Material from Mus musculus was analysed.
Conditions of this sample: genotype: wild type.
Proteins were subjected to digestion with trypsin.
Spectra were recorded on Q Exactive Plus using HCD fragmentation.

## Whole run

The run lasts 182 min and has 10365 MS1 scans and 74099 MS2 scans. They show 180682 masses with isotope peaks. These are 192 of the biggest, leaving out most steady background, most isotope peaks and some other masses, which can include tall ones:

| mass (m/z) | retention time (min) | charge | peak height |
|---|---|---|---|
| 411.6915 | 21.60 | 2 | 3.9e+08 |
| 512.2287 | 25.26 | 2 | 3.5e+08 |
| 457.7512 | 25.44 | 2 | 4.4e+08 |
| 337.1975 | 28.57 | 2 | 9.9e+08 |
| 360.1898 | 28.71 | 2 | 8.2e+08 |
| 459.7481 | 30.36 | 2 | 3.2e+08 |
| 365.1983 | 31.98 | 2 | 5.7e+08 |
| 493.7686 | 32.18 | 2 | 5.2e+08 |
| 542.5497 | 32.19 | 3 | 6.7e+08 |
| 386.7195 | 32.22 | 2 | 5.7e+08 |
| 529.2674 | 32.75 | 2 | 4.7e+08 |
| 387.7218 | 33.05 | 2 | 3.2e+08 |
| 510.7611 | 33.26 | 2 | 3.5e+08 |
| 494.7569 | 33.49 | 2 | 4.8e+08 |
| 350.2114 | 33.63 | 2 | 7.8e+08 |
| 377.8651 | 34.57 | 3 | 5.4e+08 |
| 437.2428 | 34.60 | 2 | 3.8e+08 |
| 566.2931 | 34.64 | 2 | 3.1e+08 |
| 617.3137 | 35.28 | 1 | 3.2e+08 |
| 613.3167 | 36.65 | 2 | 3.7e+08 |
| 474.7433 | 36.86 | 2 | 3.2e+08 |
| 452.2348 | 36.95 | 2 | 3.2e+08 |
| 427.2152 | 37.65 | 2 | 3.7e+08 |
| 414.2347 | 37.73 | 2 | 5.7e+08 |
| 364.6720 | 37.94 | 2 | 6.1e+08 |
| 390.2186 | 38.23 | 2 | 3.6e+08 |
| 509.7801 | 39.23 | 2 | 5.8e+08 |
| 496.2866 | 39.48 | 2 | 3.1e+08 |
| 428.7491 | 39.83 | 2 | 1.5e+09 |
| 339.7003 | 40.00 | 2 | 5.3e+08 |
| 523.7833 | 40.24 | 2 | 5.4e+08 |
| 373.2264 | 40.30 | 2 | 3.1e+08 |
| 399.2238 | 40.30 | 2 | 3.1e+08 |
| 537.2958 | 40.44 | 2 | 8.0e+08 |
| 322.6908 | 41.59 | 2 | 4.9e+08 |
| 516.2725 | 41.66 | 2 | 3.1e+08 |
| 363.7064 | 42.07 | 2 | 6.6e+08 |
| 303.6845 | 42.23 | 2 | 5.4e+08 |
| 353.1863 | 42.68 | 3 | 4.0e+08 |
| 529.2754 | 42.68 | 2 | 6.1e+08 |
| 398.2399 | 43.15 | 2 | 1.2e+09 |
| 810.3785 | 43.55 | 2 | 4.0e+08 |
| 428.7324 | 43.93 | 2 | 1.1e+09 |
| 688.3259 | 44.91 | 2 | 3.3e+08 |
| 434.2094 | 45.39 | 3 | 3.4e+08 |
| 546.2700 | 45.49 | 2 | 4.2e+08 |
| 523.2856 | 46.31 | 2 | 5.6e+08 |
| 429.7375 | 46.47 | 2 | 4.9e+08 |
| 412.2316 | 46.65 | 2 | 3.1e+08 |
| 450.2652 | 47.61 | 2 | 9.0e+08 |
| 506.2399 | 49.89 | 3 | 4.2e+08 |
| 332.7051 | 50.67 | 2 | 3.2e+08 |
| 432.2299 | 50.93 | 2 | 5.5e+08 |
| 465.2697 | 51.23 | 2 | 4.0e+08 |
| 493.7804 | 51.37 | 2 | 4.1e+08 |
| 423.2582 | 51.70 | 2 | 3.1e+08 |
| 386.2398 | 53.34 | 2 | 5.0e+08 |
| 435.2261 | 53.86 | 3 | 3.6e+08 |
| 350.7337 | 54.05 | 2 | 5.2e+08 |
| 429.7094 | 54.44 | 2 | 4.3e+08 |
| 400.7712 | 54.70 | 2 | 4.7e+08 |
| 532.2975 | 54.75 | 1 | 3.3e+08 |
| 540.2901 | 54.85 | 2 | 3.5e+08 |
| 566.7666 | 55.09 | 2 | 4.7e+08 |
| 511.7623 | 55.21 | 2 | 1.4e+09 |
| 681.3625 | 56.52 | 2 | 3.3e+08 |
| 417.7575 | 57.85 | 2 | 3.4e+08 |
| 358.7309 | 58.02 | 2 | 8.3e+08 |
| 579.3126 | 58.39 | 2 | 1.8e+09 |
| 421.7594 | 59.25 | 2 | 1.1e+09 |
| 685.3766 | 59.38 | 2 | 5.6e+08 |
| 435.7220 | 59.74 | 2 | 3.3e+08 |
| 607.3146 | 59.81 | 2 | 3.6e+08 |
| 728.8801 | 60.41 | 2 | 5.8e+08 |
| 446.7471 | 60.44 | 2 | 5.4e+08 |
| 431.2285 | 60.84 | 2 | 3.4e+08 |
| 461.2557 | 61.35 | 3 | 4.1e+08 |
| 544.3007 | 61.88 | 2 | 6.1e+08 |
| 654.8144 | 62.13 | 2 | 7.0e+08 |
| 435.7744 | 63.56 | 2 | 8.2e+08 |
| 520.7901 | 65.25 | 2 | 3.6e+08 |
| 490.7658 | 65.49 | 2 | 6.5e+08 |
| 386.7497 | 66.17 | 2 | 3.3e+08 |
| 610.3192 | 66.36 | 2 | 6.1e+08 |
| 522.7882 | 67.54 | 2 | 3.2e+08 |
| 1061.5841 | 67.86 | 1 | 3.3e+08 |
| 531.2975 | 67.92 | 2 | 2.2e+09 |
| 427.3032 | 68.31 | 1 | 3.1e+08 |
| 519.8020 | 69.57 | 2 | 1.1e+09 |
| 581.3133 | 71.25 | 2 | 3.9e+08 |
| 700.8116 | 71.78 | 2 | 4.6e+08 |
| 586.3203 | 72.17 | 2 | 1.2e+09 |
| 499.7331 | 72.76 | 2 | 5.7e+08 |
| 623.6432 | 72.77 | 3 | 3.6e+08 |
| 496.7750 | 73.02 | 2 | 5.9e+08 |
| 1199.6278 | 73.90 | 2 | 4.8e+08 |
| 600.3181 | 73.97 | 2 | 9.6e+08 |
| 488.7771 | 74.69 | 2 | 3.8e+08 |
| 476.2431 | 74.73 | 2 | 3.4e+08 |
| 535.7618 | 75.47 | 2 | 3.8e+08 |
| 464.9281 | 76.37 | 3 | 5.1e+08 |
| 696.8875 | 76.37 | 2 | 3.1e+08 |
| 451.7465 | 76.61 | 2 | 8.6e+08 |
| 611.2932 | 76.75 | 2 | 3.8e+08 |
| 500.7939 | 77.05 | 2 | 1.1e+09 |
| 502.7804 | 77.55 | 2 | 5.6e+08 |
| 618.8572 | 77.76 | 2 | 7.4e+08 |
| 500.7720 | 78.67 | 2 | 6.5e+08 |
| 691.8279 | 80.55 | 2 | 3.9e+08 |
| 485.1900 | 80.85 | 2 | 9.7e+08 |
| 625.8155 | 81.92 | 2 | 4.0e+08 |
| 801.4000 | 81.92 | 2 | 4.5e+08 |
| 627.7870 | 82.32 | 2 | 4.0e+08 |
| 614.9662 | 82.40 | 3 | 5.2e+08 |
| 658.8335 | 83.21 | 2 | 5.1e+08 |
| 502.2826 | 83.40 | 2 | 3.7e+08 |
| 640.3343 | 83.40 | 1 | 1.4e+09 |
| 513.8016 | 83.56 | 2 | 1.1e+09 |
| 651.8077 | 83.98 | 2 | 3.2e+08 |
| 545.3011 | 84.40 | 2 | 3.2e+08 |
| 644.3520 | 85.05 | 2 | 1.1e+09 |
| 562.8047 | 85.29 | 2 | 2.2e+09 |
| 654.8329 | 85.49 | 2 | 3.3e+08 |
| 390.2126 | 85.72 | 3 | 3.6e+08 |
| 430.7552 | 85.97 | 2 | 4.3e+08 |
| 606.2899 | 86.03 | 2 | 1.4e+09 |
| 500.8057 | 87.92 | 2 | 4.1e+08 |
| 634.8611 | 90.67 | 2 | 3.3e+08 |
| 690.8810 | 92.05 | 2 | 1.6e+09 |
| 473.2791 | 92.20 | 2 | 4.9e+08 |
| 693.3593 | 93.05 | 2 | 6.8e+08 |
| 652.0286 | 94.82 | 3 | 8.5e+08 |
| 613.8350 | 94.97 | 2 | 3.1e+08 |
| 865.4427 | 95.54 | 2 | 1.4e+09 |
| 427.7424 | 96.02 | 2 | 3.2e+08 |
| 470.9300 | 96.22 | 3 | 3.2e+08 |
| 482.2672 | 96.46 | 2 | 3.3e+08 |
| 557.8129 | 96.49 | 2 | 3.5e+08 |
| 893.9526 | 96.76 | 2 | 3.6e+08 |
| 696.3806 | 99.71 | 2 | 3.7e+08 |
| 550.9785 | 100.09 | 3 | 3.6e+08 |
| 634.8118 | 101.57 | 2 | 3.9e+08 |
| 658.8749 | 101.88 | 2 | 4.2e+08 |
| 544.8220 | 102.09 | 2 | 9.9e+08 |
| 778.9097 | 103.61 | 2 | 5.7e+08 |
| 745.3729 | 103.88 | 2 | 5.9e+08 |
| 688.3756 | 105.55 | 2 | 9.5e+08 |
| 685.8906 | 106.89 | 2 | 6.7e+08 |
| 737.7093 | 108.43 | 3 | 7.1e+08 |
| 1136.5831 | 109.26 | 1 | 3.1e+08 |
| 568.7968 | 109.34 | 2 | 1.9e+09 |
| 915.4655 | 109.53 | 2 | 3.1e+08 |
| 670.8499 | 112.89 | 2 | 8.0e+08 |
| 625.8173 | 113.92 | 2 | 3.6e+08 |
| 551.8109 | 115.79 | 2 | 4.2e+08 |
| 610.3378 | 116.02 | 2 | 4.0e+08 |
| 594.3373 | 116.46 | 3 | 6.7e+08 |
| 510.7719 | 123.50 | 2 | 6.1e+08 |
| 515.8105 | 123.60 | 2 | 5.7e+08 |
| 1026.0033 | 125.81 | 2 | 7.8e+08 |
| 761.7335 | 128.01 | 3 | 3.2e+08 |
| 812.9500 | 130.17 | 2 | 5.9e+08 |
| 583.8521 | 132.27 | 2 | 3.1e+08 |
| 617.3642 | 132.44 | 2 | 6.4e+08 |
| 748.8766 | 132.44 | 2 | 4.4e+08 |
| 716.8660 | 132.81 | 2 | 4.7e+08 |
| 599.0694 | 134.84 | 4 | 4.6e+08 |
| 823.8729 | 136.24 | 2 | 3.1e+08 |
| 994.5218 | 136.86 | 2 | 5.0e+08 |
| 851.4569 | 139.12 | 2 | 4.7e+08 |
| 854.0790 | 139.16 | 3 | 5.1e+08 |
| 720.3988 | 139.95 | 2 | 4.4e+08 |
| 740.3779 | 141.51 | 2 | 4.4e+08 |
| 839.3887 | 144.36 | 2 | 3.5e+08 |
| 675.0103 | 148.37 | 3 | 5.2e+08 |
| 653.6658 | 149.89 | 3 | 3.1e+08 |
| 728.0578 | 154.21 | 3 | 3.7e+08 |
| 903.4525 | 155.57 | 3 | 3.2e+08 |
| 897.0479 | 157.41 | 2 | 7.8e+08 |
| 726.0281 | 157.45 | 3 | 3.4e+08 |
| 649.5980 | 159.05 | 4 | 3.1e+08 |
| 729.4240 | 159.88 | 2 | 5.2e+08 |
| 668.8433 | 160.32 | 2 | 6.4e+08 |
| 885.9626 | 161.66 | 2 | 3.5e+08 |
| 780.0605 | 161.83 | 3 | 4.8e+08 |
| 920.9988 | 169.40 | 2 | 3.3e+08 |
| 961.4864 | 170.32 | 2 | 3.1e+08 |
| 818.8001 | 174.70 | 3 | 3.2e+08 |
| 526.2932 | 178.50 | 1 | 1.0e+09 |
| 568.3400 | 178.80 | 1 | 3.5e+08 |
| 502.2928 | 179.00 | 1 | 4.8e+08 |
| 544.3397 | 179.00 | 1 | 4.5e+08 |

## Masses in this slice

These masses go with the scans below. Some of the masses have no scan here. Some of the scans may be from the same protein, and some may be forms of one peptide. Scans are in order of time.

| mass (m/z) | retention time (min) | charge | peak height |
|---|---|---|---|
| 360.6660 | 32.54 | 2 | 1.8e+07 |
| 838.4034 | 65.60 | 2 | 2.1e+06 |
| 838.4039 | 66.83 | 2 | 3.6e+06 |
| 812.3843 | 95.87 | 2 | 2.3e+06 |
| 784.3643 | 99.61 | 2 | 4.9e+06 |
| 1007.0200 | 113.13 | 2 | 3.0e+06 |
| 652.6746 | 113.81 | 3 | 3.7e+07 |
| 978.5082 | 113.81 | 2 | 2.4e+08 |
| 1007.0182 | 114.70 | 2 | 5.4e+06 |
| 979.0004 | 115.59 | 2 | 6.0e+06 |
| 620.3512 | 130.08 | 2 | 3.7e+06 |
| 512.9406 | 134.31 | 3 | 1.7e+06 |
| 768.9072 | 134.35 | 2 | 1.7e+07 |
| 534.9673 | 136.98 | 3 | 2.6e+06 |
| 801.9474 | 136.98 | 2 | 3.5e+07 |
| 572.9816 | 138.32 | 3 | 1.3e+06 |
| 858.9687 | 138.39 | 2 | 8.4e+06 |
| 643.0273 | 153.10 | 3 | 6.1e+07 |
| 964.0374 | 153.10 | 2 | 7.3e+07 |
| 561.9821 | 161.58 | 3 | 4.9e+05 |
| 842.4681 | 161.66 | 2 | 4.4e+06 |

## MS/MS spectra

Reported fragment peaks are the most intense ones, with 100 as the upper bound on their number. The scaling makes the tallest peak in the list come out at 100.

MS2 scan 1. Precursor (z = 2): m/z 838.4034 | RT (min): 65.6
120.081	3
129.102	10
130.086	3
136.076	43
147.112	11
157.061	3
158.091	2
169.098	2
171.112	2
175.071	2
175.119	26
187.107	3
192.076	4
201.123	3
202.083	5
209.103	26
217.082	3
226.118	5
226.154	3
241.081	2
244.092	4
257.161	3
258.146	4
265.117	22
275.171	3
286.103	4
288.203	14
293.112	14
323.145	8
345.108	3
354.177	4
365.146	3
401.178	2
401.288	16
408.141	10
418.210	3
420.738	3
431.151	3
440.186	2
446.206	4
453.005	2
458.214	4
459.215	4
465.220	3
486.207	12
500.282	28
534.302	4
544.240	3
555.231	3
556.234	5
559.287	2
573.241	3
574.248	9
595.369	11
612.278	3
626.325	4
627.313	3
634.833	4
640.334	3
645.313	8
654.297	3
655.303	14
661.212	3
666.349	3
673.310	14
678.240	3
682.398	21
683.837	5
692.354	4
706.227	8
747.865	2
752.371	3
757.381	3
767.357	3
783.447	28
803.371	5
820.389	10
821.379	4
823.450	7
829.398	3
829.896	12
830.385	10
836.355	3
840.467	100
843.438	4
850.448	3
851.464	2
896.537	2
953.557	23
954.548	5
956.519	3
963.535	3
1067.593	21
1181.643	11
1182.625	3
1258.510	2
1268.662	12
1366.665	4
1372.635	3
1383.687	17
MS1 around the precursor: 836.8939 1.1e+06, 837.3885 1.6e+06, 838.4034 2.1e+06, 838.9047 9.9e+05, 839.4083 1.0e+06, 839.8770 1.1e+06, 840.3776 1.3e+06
Fragment ions: y1 175.119; y2 288.203; y3 401.288; y4 595.369; y5 682.398; y6 783.447; y7 840.467; y7(2+) 420.738; y8 953.557; y9 1067.593; y9(2+) 534.302; y10 1181.643; y11 1268.662; y11(2+) 634.833; y12 1383.687; y12(2+) 692.354; b2 293.112; b3 408.141; b7 836.355; y1-NH3 158.091; y7-NH3 823.450; y11-NH3(2+) 626.325; y12-NH3 1366.665; y12-NH3(2+) 683.837; y13-H2O(2+) 747.865; b6-NH3 706.227; b11-NH3 1258.510; a2 265.117; precursor-H2O(2+) 829.398; precursor-NH3(2+) 829.896; int LG 171.112; int SN 202.083; int DSNN 431.151; int GTSH[+57.0215] 440.186; Y immonium 136.076
Plausible peptides:
1. YEDSNNLGTSH[+57.0215]LLR [highly likely]

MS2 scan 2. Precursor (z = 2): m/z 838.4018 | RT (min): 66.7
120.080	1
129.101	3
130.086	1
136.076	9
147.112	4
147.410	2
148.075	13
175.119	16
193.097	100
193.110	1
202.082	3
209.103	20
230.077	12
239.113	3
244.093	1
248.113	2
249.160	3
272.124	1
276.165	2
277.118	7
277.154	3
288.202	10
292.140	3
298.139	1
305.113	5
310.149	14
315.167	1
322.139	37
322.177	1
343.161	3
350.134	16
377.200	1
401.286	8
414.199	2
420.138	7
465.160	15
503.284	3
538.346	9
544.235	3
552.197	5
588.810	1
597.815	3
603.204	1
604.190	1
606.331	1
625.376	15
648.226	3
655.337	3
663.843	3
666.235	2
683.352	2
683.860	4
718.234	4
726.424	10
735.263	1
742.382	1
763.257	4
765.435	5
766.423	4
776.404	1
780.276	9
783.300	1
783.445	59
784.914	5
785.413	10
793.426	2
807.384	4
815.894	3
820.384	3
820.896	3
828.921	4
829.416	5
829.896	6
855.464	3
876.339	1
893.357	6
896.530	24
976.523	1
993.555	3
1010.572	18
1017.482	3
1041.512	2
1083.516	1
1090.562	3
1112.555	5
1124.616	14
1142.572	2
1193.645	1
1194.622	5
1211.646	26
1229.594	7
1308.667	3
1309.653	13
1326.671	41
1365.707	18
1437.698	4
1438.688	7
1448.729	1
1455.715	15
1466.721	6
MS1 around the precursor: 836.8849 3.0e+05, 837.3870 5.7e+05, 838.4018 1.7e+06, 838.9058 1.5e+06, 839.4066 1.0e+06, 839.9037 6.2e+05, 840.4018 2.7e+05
The same precursor as scan 1. A modification may sit on another residue here, which would move the fragments between the two sites. Recurring here: that scan's y1, y2 and y3.
Fragment ions: y1 175.119; y2 288.202; y3 401.286; y4 538.346; y5 625.376; y6 726.424; y7 783.445; y8 896.530; y9 1010.572; y10 1124.616; y11 1211.646; y11(2+) 606.331; y12 1326.671; y12(2+) 663.843; y13 1455.715; b2 350.134; b3 465.160; b4 552.197; b5 666.235; b6 780.276; b7 893.357; y7-H2O 765.435; y7-NH3 766.423; y11-H2O 1193.645; y11-NH3 1194.622; y11-NH3(2+) 597.815; y12-H2O 1308.667; y12-NH3 1309.653; y13-H2O 1437.698; y13-NH3 1438.688; b5-H2O 648.226; b6-NH3 763.257; b7-NH3 876.339; a1 193.097; a2 322.139; precursor-NH3(2+) 829.896; int SN 202.082; Y immonium 136.076
Plausible peptides:
1. [+57.0215]-YEDSNNLGTSHLLR [more likely than not]

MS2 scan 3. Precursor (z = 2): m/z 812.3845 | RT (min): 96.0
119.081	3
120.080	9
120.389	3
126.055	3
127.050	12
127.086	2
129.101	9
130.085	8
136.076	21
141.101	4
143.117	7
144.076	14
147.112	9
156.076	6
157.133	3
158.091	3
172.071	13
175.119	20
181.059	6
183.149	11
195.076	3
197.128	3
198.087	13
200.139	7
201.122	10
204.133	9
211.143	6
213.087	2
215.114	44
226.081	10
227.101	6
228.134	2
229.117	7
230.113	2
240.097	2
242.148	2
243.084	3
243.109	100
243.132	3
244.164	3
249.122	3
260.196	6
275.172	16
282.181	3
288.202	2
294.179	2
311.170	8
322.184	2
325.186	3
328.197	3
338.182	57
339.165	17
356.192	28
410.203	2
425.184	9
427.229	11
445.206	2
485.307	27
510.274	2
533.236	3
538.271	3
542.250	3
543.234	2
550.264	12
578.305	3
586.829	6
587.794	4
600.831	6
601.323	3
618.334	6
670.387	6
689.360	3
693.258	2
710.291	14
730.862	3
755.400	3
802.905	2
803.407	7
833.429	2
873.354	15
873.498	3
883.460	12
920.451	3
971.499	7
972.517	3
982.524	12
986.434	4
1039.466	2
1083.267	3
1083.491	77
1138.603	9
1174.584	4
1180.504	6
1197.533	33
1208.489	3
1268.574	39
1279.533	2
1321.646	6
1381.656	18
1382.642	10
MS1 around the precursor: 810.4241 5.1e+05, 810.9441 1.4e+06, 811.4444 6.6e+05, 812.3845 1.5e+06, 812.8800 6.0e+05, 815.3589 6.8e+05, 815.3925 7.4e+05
Fragment ions: y1 175.119; y2 338.182; y4 550.264; y5 710.291; y6 873.354; y7 986.434; y8 1083.491; y8(2+) 542.250; y9 1197.533; y10 1268.574; y11 1381.656; b1 172.071; b2 243.109; b3 356.192; b4 427.229; y1-NH3 158.091; y4-NH3 533.236; y9-NH3 1180.504; b2-NH3 226.081; b3-NH3 339.165; b4-NH3 410.203; a1 144.076; a2 215.114; a3 328.197; int PL-CO 183.149; int PL 211.143; int PD 213.087; int NPL 325.186; Y immonium 136.076
Plausible peptides:
1. [+57.0215]-NALANPLYC[+57.0215]PDYR [highly likely]

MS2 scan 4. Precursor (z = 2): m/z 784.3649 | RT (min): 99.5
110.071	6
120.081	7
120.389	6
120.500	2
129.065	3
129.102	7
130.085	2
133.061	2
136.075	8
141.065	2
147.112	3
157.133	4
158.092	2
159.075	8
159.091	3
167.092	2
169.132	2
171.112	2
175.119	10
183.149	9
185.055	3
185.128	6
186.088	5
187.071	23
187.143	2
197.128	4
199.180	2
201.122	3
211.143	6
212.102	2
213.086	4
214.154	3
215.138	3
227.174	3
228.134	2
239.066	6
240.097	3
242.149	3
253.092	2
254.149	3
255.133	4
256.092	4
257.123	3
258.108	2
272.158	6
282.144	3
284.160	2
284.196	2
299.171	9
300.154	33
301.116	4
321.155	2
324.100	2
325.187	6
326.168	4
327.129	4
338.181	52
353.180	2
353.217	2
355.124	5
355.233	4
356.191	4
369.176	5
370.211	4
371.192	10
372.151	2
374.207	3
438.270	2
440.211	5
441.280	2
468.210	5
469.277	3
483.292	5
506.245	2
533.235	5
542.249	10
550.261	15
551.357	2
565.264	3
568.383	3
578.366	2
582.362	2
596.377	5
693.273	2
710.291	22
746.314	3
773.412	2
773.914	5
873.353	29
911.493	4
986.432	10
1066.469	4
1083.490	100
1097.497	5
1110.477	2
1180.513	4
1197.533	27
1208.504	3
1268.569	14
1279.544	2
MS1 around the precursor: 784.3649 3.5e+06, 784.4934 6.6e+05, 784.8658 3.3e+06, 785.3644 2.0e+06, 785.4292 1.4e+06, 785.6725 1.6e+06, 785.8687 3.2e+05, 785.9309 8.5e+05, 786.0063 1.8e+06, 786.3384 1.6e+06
Compared with scan 3, the neutral mass is about 56.04 Da lighter. Shared peaks include that scan's y4, y5, y6, y7, y8, y8(2+), y9 and y10. Moved by the same mass: scan 3's b2 to 187.071, b3 to 300.154, b4 to 371.192.
Fragment ions: y1 175.119; y2 338.181; y4 550.261; y5 710.291; y6 873.353; y7 986.432; y8 1083.490; y8(2+) 542.249; y9 1197.533; y10 1268.569; b2 187.071; b3 300.154; b4 371.192; y1-NH3 158.092; y2-NH3 321.155; y4-NH3 533.235; y8-NH3 1066.469; y9-NH3 1180.513; b3-H2O 282.144; b4-H2O 353.180; b5-NH3 468.210; b6-NH3 565.264; b10-H2O 1097.497; a2 159.075; a3 272.158; int AL-CO 157.133; int PL-CO 183.149; int AL 185.128; int AN 186.088; int PL 211.143; int NP 212.102; int PD 213.086; int LAN 299.171; int YC[+57.0215] 324.100; int NPL 325.187; int PLY 374.207; int PLYC[+57.0215]PD 746.314; Y immonium 136.075
Plausible peptides:
1. N[+0.9840]ALANPLYC[+57.0215]PDYR [almost certain]

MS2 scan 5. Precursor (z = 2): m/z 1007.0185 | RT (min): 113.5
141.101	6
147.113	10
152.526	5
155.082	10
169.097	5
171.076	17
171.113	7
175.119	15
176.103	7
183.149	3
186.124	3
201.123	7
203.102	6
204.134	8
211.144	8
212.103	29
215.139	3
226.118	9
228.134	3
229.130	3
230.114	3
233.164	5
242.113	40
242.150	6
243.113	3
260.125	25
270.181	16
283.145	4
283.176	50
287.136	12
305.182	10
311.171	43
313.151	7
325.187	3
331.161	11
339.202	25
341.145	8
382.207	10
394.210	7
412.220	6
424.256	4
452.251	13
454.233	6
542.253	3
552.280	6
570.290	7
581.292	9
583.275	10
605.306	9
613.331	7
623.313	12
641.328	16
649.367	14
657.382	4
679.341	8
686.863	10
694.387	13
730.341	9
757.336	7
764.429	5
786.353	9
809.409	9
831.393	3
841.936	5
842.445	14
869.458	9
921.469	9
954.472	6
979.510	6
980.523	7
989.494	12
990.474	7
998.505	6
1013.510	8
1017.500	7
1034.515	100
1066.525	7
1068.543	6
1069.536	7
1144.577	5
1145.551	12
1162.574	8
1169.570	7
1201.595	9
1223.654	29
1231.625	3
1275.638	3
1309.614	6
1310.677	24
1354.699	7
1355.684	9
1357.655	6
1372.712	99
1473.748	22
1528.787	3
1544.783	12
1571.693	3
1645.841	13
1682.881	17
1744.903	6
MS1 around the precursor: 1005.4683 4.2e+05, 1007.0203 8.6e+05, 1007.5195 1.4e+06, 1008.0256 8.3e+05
Fragment ions: none made
Plausible peptides: no confident match

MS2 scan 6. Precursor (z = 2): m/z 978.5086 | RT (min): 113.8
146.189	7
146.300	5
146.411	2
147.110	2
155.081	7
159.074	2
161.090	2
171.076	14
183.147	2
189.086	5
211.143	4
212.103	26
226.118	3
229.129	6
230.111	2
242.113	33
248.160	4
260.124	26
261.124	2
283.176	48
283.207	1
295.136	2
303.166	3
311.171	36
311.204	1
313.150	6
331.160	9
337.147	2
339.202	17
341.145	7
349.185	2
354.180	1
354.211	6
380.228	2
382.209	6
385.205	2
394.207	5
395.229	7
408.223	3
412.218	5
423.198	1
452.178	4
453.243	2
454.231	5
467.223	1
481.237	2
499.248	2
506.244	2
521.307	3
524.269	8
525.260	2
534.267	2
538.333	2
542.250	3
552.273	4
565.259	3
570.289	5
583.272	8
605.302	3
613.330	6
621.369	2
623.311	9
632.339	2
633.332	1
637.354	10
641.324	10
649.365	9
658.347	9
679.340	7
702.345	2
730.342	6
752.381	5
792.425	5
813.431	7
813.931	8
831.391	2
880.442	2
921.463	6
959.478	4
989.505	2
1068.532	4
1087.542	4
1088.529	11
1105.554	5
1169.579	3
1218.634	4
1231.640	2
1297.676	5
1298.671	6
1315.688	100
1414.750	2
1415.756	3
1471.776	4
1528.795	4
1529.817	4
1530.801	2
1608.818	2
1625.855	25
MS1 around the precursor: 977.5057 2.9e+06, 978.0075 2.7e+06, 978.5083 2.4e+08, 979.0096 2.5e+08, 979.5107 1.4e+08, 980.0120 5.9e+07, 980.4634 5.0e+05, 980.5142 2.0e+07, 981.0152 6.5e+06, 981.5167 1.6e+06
Fragment ions: y1 147.110; y2 248.160; y3 395.229; y4 524.269; y5 637.354; y6 752.381; y7 880.442; y9 1105.554; y10 1218.634; y11 1315.688; y11(2+) 658.347; y12 1414.750; y13 1471.776; y14 1528.795; y15 1625.855; y15(2+) 813.431; b2 189.086; b3 260.124; b4 331.160; b7 542.250; b8 641.324; y8-H2O 959.478; y9-H2O 1087.542; y9-NH3 1088.529; y11-H2O 1297.676; y11-NH3 1298.671; y15-NH3 1608.818; b2-H2O 171.076; b3-H2O 242.113; b4-H2O 313.150; b6-H2O 467.223; b8-H2O 623.311; a2 161.090; a4 303.166; a8 613.330; int PG 155.081; int PL-CO 183.147; int PL 211.143; int PGG 212.103; int QP 226.118; int PGGV 311.171; int PLQ 339.202; int PQD 341.145; int PGGVP 408.223; int PQDL 454.231; int PGGVPL 521.307; int PQDLE 583.272; int PLQPQD 679.340; int PQDLEF 730.342; y15(2+)+i 813.931; y12+i 1415.756
Plausible peptides:
1. TSAAPGGVPLQPQDLEFTK [almost certain]

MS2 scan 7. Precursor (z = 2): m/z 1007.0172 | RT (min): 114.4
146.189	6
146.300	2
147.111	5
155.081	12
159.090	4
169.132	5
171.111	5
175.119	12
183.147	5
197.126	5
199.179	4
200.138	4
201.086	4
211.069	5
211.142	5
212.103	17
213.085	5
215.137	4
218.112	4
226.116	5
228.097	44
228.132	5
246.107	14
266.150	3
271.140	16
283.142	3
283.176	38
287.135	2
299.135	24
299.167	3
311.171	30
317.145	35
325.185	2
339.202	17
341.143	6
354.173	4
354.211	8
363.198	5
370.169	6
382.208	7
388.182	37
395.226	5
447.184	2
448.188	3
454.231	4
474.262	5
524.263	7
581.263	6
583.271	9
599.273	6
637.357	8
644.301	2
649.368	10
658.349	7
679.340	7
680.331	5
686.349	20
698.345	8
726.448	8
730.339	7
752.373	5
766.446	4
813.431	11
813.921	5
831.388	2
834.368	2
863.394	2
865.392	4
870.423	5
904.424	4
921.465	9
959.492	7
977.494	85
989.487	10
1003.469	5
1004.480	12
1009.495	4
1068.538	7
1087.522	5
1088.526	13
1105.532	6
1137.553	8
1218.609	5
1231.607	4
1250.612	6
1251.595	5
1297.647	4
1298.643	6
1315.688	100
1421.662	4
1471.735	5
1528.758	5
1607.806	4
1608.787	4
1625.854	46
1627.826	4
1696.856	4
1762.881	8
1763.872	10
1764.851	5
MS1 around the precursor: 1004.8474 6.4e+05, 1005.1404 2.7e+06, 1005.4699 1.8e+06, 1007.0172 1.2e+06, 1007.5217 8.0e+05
Compared with scan 6, this peptide measures about 57.02 Da heavier. Recurring here: that scan's y4, y5, y6, y9, y11, y11(2+), y15 and y15(2+). Moved by the same mass: that scan's b2 to 246.107, b3 to 317.145, b4 to 388.182, b7 to 599.273, b8 to 698.345.
Fragment ions: y1 147.111; y3 395.226; y4 524.263; y5 637.357; y6 752.373; y8 977.494; y9 1105.532; y11 1315.688; y11(2+) 658.349; y15 1625.854; y15(2+) 813.431; b2 246.107; b3 317.145; b4 388.182; b7 599.273; b8 698.345; y8-H2O 959.492; y9-H2O 1087.522; y9-NH3 1088.526; y11-NH3 1298.643; b2-H2O 228.097; b3-H2O 299.135; b4-H2O 370.169; b7-H2O 581.263; b8-H2O 680.331; b15-H2O 1471.735; a2 218.112; int PG 155.081; int VP-CO 169.132; int PL-CO 183.147; int VP 197.126; int PL 211.142; int PGG 212.103; int QP 226.116; int APGG 283.142; int PGGV 311.171; int PLQ 339.202; int PQD 341.143; int PQDL 454.231; int PQDLE 583.271; int PLQPQD 679.340; int PQDLEF 730.339
Plausible peptides:
1. [+57.0215]-TSAAPGGVPLQPQDLEFTK [more likely than not]

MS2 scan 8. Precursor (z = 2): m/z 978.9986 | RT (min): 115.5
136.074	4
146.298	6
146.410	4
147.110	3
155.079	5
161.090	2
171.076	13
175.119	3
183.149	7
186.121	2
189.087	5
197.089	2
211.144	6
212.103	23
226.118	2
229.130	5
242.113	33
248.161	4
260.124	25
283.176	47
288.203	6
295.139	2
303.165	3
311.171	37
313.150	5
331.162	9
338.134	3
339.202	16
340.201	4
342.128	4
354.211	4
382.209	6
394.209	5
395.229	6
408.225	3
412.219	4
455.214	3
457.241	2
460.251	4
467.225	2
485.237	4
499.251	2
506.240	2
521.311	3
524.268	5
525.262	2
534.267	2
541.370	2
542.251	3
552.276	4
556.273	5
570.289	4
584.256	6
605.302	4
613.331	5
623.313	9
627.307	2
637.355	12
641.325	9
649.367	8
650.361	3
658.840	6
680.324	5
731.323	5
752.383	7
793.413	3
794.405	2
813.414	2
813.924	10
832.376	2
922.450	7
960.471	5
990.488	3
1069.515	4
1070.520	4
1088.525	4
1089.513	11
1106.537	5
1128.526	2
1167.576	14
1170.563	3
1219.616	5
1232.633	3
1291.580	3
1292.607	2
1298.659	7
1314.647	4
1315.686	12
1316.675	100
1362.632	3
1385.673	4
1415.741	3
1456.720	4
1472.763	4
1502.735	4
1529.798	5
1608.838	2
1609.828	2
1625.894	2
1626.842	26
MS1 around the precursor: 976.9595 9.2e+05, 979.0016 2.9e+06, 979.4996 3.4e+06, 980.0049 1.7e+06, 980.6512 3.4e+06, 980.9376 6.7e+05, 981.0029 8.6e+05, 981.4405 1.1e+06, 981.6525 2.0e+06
Relative to scan 6, the neutral mass is about 0.98 Da heavier. The peaks in common include scan 6's b7, b8, y1, y2, y3, y4, y5 and y6. Shifted by that mass, divided by the ion's charge: that scan's y9 to 1106.537, y10 to 1219.616, y11 to 1316.675, y11(2+) to 658.840, y12 to 1415.741.
Fragment ions: y1 147.110; y2 248.161; y3 395.229; y4 524.268; y5 637.355; y6 752.383; y9 1106.537; y10 1219.616; y11 1316.675; y11(2+) 658.840; y12 1415.741; y13 1472.763; y15 1626.842; y15(2+) 813.924; b2 189.087; b3 260.124; b4 331.162; b6 485.237; b7 542.251; b8 641.325; y8-H2O 960.471; y9-H2O 1088.525; y9-NH3 1089.513; y11-H2O 1298.659; y15-H2O 1608.838; b2-H2O 171.076; b3-H2O 242.113; b4-H2O 313.150; b6-H2O 467.225; b8-H2O 623.313; a2 161.090; a4 303.165; a6 457.241; a8 613.331; int PL-CO 183.149; int PL 211.144; int PGG 212.103; int QP 226.118; int PGGV 311.171; int PLQ 339.202; int PQ[+0.9840]D 342.128; int PGGVP 408.225; int PQ[+0.9840]DL 455.214; int PGGVPL 521.311; int PQ[+0.9840]DLE 584.256; int PLQPQ[+0.9840]D 680.324; int PQ[+0.9840]DLEF 731.323
Plausible peptides:
1. TSAAPGGVPLQPQ[+0.9840]DLEFTK [more likely than not]
2. TSAAPGGVPLQ[+0.9840]PQDLEFTK [less likely]
Localization is not certain.

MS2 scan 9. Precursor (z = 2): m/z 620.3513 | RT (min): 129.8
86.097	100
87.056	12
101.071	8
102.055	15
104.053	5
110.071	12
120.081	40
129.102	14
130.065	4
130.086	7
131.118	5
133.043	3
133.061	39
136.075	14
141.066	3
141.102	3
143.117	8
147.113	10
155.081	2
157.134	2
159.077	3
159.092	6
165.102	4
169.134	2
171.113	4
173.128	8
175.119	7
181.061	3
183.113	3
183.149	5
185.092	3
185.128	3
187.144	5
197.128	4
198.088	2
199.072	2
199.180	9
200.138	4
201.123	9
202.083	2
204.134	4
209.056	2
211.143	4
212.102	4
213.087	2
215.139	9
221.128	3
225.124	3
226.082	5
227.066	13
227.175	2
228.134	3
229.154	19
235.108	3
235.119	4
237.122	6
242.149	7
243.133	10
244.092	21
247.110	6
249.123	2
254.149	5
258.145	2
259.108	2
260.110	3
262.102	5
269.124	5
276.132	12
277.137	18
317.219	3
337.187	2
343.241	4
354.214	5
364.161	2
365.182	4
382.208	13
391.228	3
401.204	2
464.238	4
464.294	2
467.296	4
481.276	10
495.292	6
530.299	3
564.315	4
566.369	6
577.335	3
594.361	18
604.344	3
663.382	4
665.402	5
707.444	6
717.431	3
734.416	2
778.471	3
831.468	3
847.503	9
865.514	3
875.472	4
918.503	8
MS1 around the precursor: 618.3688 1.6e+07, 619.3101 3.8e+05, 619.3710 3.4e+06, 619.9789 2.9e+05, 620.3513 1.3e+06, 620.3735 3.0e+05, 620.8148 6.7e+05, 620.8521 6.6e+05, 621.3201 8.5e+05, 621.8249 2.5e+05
Fragment ions: y1 133.061; y2 262.102; b2 211.143; b4 382.208; b5 495.292; b6 594.361; b7 707.444; b9 865.514; y2-H2O 244.092; b4-NH3 365.182; b6-NH3 577.335; b9-H2O 847.503; a2 183.149; a4 354.214; a5 467.296; a6 566.369; int PNG 269.124; int ASLE 401.204; int PNGLV 481.276; L/I immonium 86.097; N immonium 87.056; E immonium 102.055
Plausible peptides:
1. LPNGLVIASLEN [almost certain]

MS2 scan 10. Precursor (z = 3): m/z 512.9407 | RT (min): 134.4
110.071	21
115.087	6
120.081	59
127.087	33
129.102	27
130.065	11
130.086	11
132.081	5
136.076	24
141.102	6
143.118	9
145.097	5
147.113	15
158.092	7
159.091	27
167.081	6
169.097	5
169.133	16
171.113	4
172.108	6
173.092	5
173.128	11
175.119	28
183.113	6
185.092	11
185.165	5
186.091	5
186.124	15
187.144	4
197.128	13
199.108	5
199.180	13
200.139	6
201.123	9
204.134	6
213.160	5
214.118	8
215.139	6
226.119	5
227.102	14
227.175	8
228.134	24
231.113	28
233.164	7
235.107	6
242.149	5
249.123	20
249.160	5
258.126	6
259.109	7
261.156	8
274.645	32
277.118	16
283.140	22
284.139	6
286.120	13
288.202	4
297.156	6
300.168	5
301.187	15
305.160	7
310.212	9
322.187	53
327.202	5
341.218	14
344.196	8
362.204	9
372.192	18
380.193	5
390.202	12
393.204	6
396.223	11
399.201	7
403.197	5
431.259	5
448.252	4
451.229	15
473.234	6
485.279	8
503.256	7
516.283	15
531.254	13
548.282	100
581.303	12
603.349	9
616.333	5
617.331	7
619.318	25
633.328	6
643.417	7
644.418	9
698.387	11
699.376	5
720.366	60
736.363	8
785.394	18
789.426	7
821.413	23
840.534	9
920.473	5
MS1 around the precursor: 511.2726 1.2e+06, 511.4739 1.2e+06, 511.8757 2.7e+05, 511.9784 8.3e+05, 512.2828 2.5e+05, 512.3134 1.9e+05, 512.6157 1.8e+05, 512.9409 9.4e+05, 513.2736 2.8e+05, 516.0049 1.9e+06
Fragment ions: y1 175.119; y2 322.187; y3 451.229; y3(2+) 226.119; y4 548.282; y4(2+) 274.645; y5 619.318; y6 720.366; y7 821.413; b2 277.118; b3 390.202; b5 617.331; y1-NH3 158.092; y2-NH3 305.160; y4-NH3 531.254; b2-H2O 259.109; b3-H2O 372.192; b4-H2O 485.279; b6-H2O 698.387; b6-NH3 699.376; a2 249.123; a3 362.204; int AP-CO 141.102; int TA-CO 145.097; int AP 169.097; int TA 173.092; int VT-CO 173.128; int VT-H2O 183.113; int NV-CO 186.124; int PE-CO 199.108; int LL-CO 199.180; int LN-CO 200.139; int VT 201.123; int NV 214.118; int PE 227.102; int LL 227.175; int LN 228.134; int LNV 327.202; int LLN 341.218; F immonium 120.081
Plausible peptides:
1. EFLLNVTTAPEFR [almost certain]

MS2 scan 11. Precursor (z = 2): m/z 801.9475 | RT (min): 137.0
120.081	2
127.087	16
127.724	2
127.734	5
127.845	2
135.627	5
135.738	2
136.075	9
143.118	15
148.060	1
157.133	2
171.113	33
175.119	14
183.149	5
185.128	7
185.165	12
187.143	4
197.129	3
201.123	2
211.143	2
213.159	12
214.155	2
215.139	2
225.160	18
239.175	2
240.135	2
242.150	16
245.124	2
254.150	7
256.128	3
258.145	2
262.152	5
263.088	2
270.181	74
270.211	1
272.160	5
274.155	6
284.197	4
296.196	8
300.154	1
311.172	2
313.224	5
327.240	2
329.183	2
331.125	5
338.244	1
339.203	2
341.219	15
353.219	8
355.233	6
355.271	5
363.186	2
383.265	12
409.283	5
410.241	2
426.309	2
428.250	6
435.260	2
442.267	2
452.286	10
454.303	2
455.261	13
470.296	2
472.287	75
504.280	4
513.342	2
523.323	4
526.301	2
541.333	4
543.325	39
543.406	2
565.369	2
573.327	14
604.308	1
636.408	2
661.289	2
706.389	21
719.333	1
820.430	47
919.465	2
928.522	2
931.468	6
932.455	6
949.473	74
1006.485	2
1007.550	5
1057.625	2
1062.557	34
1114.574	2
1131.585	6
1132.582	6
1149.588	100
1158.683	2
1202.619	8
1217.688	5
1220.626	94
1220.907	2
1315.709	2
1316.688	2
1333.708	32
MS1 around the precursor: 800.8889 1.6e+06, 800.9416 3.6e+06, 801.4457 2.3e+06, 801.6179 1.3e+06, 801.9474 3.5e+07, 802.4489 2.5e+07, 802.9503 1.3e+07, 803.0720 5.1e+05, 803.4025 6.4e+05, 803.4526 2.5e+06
Fragment ions: y1 175.119; y2 262.152; y4 472.287; y5 543.325; y6 706.389; y7 820.430; y8 949.473; y9 1062.557; y10 1149.588; y11 1220.626; y12 1333.708; b2 171.113; b3 270.181; b4 383.265; b5 454.303; b6 541.333; y2-NH3 245.124; y4-NH3 455.261; y5-NH3 526.301; y8-H2O 931.468; y8-NH3 932.455; y11-H2O 1202.619; y12-H2O 1315.709; y12-NH3 1316.688; b6-H2O 523.323; b7-H2O 636.408; b11-NH3 1114.574; a2 143.118; a4 355.271; a5 426.309; a6 513.342; int IA-CO 157.133; int PL-CO 183.149; int IA 185.128; int LV-CO 185.165; int SL 201.123; int PL 211.143; int LV 213.159; int IAS-H2O 254.150; int IAS 272.160; int VIA 284.197; Y immonium 136.075
Plausible peptides:
1. GLVIASLENYAPLSR [almost certain]

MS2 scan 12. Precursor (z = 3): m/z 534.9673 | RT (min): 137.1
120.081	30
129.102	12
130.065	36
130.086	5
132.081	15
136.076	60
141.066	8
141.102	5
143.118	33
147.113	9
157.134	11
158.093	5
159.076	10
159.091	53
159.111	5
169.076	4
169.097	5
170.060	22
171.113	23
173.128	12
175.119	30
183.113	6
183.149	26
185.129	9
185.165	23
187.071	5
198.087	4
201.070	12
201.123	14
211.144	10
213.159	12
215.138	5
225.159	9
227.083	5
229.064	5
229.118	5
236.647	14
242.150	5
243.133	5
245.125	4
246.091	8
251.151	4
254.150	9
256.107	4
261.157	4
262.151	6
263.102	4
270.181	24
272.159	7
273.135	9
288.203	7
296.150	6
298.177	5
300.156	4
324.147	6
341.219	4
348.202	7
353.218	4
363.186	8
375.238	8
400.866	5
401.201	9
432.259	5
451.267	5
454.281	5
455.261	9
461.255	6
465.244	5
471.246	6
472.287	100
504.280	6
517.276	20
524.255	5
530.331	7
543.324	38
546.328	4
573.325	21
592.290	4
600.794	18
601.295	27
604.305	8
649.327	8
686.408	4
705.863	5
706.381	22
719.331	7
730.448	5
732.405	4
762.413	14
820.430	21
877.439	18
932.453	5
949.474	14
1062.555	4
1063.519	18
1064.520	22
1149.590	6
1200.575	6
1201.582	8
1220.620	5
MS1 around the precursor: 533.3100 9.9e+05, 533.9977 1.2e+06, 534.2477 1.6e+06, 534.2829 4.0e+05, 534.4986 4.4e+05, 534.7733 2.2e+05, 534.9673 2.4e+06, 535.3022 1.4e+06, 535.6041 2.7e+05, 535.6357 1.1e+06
Same neutral mass as scan 11, in a different charge state and at about the same time. Shared peaks include scan 11's y4, y5, y6, y7, y8, y9, y10 and y11.
Fragment ions: y1 175.119; y2 262.151; y3 375.238; y4 472.287; y4(2+) 236.647; y5 543.324; y6 706.381; y7 820.430; y8 949.474; y9 1062.555; y10 1149.590; y11 1220.620; b2 171.113; b3 270.181; y1-NH3 158.093; y2-NH3 245.125; y4-H2O 454.281; y4-NH3 455.261; y8-NH3 932.453; a2 143.118; int IAS-H2O 254.150; int IAS 272.159; int PLS 298.177; int ASLE 401.201; Y immonium 136.076
Plausible peptides:
1. GLVIASLENYAPLSR [almost certain]

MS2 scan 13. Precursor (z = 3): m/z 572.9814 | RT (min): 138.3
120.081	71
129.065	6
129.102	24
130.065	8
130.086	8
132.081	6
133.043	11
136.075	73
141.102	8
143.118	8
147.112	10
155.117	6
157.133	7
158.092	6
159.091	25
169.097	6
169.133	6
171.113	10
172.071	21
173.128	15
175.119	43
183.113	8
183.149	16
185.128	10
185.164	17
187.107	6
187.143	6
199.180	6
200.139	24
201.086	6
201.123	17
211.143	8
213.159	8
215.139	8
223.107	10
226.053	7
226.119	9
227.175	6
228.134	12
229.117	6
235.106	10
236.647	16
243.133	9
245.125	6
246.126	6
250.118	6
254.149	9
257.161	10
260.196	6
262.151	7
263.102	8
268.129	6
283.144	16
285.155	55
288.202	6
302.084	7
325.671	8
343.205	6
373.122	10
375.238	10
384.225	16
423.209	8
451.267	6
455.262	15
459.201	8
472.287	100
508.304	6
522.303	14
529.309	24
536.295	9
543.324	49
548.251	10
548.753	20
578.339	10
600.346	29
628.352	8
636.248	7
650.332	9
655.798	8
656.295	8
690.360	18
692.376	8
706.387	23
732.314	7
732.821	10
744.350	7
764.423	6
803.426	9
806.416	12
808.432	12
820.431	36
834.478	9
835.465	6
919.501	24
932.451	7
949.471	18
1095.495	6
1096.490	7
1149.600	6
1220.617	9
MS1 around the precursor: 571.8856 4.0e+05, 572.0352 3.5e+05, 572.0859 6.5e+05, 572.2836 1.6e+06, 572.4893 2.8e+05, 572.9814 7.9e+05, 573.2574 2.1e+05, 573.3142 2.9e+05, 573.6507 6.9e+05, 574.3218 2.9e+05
Relative to scan 11, this peptide measures about 114.04 Da heavier. Recurring here: that scan's y1, y2, y4, y5, y6, y7, y8 and y11. Moved by the same mass: scan 11's b2 to 285.155 (b3 here), b3 to 384.225 (b4 here).
Fragment ions: y1 175.119; y2 262.151; y3 375.238; y4 472.287; y4(2+) 236.647; y5 543.324; y6 706.387; y7 820.431; y8 949.471; y11 1220.617; b2 172.071; b3 285.155; b4 384.225; y1-NH3 158.092; y2-NH3 245.125; y4-NH3 455.262; y4-NH3(2+) 228.134; y8-NH3 932.451; y14-H2O(2+) 764.423; b3-NH3 268.129; a3 257.161; Y immonium 136.075
Plausible peptides:
1. NGLVIASLENYAPLSR [almost certain]

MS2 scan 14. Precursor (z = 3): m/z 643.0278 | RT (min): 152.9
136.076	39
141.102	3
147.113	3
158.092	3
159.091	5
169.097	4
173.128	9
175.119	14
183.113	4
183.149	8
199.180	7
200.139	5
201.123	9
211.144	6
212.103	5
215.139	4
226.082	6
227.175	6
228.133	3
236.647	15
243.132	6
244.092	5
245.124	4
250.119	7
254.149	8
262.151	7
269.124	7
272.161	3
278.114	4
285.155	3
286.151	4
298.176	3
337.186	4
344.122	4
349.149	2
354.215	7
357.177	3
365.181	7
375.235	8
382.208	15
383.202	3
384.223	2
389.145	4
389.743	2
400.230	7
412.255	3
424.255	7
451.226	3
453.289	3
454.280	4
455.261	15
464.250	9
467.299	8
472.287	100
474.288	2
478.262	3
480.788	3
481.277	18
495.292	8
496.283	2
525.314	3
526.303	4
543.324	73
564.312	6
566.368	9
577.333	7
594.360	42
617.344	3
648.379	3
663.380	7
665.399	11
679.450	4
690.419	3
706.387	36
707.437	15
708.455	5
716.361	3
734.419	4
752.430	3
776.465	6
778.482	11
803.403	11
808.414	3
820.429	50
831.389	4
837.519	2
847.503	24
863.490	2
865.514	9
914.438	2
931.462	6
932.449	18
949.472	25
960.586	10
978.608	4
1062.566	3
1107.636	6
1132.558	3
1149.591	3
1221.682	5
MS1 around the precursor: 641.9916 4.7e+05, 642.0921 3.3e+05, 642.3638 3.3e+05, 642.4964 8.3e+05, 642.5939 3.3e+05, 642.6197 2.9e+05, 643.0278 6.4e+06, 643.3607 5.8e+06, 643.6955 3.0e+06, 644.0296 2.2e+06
Relative to scan 13, the neutral mass is about 210.14 Da heavier. The peaks in common include that scan's y2, y3, y4, y4(2+), y5, y6, y7 and y8. Moved by the same mass: that scan's b2 to 382.208 (b4 here), b3 to 495.292 (b5 here), b4 to 594.360 (b6 here).
Fragment ions: y1 175.119; y2 262.151; y3 375.235; y4 472.287; y4(2+) 236.647; y5 543.324; y6 706.387; y7 820.429; y8 949.472; y9 1062.566; y10 1149.591; b2 211.144; b4 382.208; b5 495.292; b6 594.360; b8 778.482; b9 865.514; b11 1107.636; b12 1221.682; y1-NH3 158.092; y2-NH3 245.124; y4-H2O 454.280; y4-NH3 455.261; y4-NH3(2+) 228.133; y5-H2O 525.314; y5-NH3 526.303; y7-NH3 803.403; y8-H2O 931.462; y8-NH3 932.449; y10-NH3 1132.558; b4-NH3 365.181; b5-NH3 478.262; b6-NH3 577.333; b7-NH3 690.419; b9-H2O 847.503; b10-H2O 960.586; a2 183.149; a4 354.215; a5 467.299; a6 566.368; a9 837.519; int AP-CO 141.102; int AP 169.097; int SL-CO 173.128; int SL-H2O 183.113; int SL 201.123; int PN 212.103; int LE-CO 215.139; int EN-H2O 226.082; int LE 243.132; int EN 244.092; int NY-CO 250.119; int IAS-H2O 254.149; int PNG 269.124; int IAS 272.161; int NY 278.114; int NGL 285.155; int PLS 298.176; int NYA 349.149; int LEN 357.177; int NGLV 384.223; int PNGLV 481.277; Y immonium 136.076
Plausible peptides:
1. LPNGLVIASLENYAPLSR [almost certain]

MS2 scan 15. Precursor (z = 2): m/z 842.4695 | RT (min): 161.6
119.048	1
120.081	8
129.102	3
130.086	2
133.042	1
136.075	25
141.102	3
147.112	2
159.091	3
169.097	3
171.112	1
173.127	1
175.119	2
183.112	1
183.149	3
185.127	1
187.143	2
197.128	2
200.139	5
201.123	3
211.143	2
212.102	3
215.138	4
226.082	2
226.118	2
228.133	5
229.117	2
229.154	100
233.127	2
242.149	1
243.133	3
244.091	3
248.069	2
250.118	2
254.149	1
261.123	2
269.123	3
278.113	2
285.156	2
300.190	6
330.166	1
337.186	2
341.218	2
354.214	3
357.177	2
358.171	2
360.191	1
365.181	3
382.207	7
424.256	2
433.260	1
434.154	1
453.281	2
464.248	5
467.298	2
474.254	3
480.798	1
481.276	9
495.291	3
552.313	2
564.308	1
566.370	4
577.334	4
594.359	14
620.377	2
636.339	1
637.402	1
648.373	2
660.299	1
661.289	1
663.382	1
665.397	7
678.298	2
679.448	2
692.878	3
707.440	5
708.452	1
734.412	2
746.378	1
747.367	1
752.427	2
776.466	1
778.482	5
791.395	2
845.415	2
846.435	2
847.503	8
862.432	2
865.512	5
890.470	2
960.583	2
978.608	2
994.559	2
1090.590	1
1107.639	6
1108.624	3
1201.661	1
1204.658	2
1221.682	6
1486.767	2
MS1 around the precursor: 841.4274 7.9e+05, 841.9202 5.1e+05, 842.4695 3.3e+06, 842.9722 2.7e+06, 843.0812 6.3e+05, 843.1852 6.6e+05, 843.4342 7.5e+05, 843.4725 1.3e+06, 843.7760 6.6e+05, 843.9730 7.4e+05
Against scan 14, this peptide measures about 243.14 Da lighter. Shared peaks include scan 14's b2, b4, b5, b6, b8, b9, b11 and b12. Moved by the same mass: scan 14's y4 to 229.154 (y2 here), y5 to 300.190 (y3 here).
Fragment ions: y2 229.154; y3 300.190; b2 211.143; b4 382.207; b5 495.291; b6 594.359; b7 707.440; b8 778.482; b9 865.512; b11 1107.639; b12 1221.682; b4-NH3 365.181; b6-NH3 577.334; b9-H2O 847.503; b10-H2O 960.583; b12-NH3 1204.658; a2 183.149; a4 354.214; a5 467.298; a7 679.448; int AP-CO 141.102; int AP 169.097; int GL 171.112; int SL-CO 173.127; int SL-H2O 183.112; int IA 185.127; int SL 201.123; int PN 212.102; int LE-CO 215.138; int EN-H2O 226.082; int LE 243.133; int EN 244.091; int NY-CO 250.118; int PNG 269.123; int NY 278.113; int NGL 285.156; int SLE 330.166; int LEN 357.177; int PNGLV 481.276; Y immonium 136.075
Plausible peptides:
1. LPNGLVIASLENYAPL [almost certain]

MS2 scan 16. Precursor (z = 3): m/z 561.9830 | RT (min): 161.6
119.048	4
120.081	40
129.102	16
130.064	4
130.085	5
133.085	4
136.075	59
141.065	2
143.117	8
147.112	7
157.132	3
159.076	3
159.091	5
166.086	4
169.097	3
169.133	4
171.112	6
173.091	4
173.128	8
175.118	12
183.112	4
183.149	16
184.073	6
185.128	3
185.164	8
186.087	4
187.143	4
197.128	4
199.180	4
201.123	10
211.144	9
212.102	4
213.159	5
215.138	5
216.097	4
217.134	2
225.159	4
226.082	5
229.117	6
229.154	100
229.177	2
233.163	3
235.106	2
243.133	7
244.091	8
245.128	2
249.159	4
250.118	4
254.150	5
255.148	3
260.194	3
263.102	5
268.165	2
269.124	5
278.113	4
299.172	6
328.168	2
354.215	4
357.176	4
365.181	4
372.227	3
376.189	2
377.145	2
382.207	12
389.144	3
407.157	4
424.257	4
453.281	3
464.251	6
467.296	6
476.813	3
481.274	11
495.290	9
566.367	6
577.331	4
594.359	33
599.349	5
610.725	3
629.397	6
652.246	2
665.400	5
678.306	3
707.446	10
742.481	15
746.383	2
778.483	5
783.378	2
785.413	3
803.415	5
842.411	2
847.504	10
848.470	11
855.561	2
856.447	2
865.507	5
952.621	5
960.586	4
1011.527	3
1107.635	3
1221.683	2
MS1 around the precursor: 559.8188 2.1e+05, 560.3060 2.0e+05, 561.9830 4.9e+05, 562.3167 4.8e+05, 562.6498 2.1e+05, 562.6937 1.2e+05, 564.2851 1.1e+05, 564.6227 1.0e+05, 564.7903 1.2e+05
Same neutral mass as scan 15, at another charge and at about the same time. The peaks in common include scan 15's b5, b6, b7, b8, b9, b11, b12 and y2.
Fragment ions: y2 229.154; b2 211.144; b4 382.207; b5 495.290; b6 594.359; b7 707.446; b8 778.483; b9 865.507; b11 1107.635; b12 1221.683; b4-NH3 365.181; b6-NH3 577.331; b9-H2O 847.504; b10-H2O 960.586; a2 183.149; a4 354.215; a5 467.296; a6 566.367; int AS-H2O 141.065; int GL-CO 143.117; int IA-CO 157.132; int AS 159.076; int AP 169.097; int GL 171.112; int SL-CO 173.128; int SL-H2O 183.112; int IA 185.128; int LV-CO 185.164; int SL 201.123; int PN 212.102; int LV 213.159; int LE-CO 215.138; int EN-CO 216.097; int EN-H2O 226.082; int YA 235.106; int LE 243.133; int EN 244.091; int NY-CO 250.118; int PNG 269.124; int NY 278.113; int LEN 357.176; int ENY-H2O 389.144; int ENY 407.157; int PNGLV 481.274; Y immonium 136.075
Plausible peptides:
1. LPNGLVIASLENYAPL [almost certain]

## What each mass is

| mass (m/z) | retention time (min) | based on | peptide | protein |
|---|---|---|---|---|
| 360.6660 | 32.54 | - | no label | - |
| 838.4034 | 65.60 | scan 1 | YEDSNNLGTSH[+57.0215]LLR | Uqcrc2 |
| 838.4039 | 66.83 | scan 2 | [+57.0215]-YEDSNNLGTSHLLR (uncertain) | Uqcrc2, if the peptide is right |
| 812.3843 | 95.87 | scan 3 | [+57.0215]-NALANPLYC[+57.0215]PDYR | Uqcrc2 |
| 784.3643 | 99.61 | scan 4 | N[+0.9840]ALANPLYC[+57.0215]PDYR | Uqcrc2 |
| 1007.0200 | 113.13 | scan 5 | no label | - |
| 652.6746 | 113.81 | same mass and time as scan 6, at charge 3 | TSAAPGGVPLQPQDLEFTK | Uqcrc2 |
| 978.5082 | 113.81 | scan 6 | TSAAPGGVPLQPQDLEFTK | Uqcrc2 |
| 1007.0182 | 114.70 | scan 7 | [+57.0215]-TSAAPGGVPLQPQDLEFTK (uncertain) | Uqcrc2, if the peptide is right |
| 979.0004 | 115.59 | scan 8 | TSAAPGGVPLQPQ[+0.9840]DLEFTK (site uncertain) | Uqcrc2 |
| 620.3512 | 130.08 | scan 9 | LPNGLVIASLEN | Uqcrc2 |
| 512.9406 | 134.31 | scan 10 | EFLLNVTTAPEFR | Uqcrc2 |
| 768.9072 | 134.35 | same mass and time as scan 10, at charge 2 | EFLLNVTTAPEFR | Uqcrc2 |
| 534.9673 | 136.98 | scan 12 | GLVIASLENYAPLSR | Uqcrc2 |
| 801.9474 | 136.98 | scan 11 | GLVIASLENYAPLSR | Uqcrc2 |
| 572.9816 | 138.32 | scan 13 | NGLVIASLENYAPLSR | Uqcrc2 |
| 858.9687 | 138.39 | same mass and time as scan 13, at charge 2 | NGLVIASLENYAPLSR | Uqcrc2 |
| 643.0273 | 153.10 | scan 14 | LPNGLVIASLENYAPLSR | Uqcrc2 |
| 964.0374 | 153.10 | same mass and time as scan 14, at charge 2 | LPNGLVIASLENYAPLSR | Uqcrc2 |
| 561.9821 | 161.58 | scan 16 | LPNGLVIASLENYAPL | Uqcrc2 |
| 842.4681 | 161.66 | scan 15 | LPNGLVIASLENYAPL | Uqcrc2 |

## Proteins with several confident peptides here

- Scans 1, 3, 4, 6, 8, 9, 10, 11, 12, 13, 14, 15 and 16: 9 peptides of Cytochrome b-c1 complex subunit 2, mitochondrial (Uqcrc2, Q9DB77). These scans cover residues 24-60, 71-84, 135-147 and 184-196 of its 453 residues. Scans 2 and 7 may belong here too.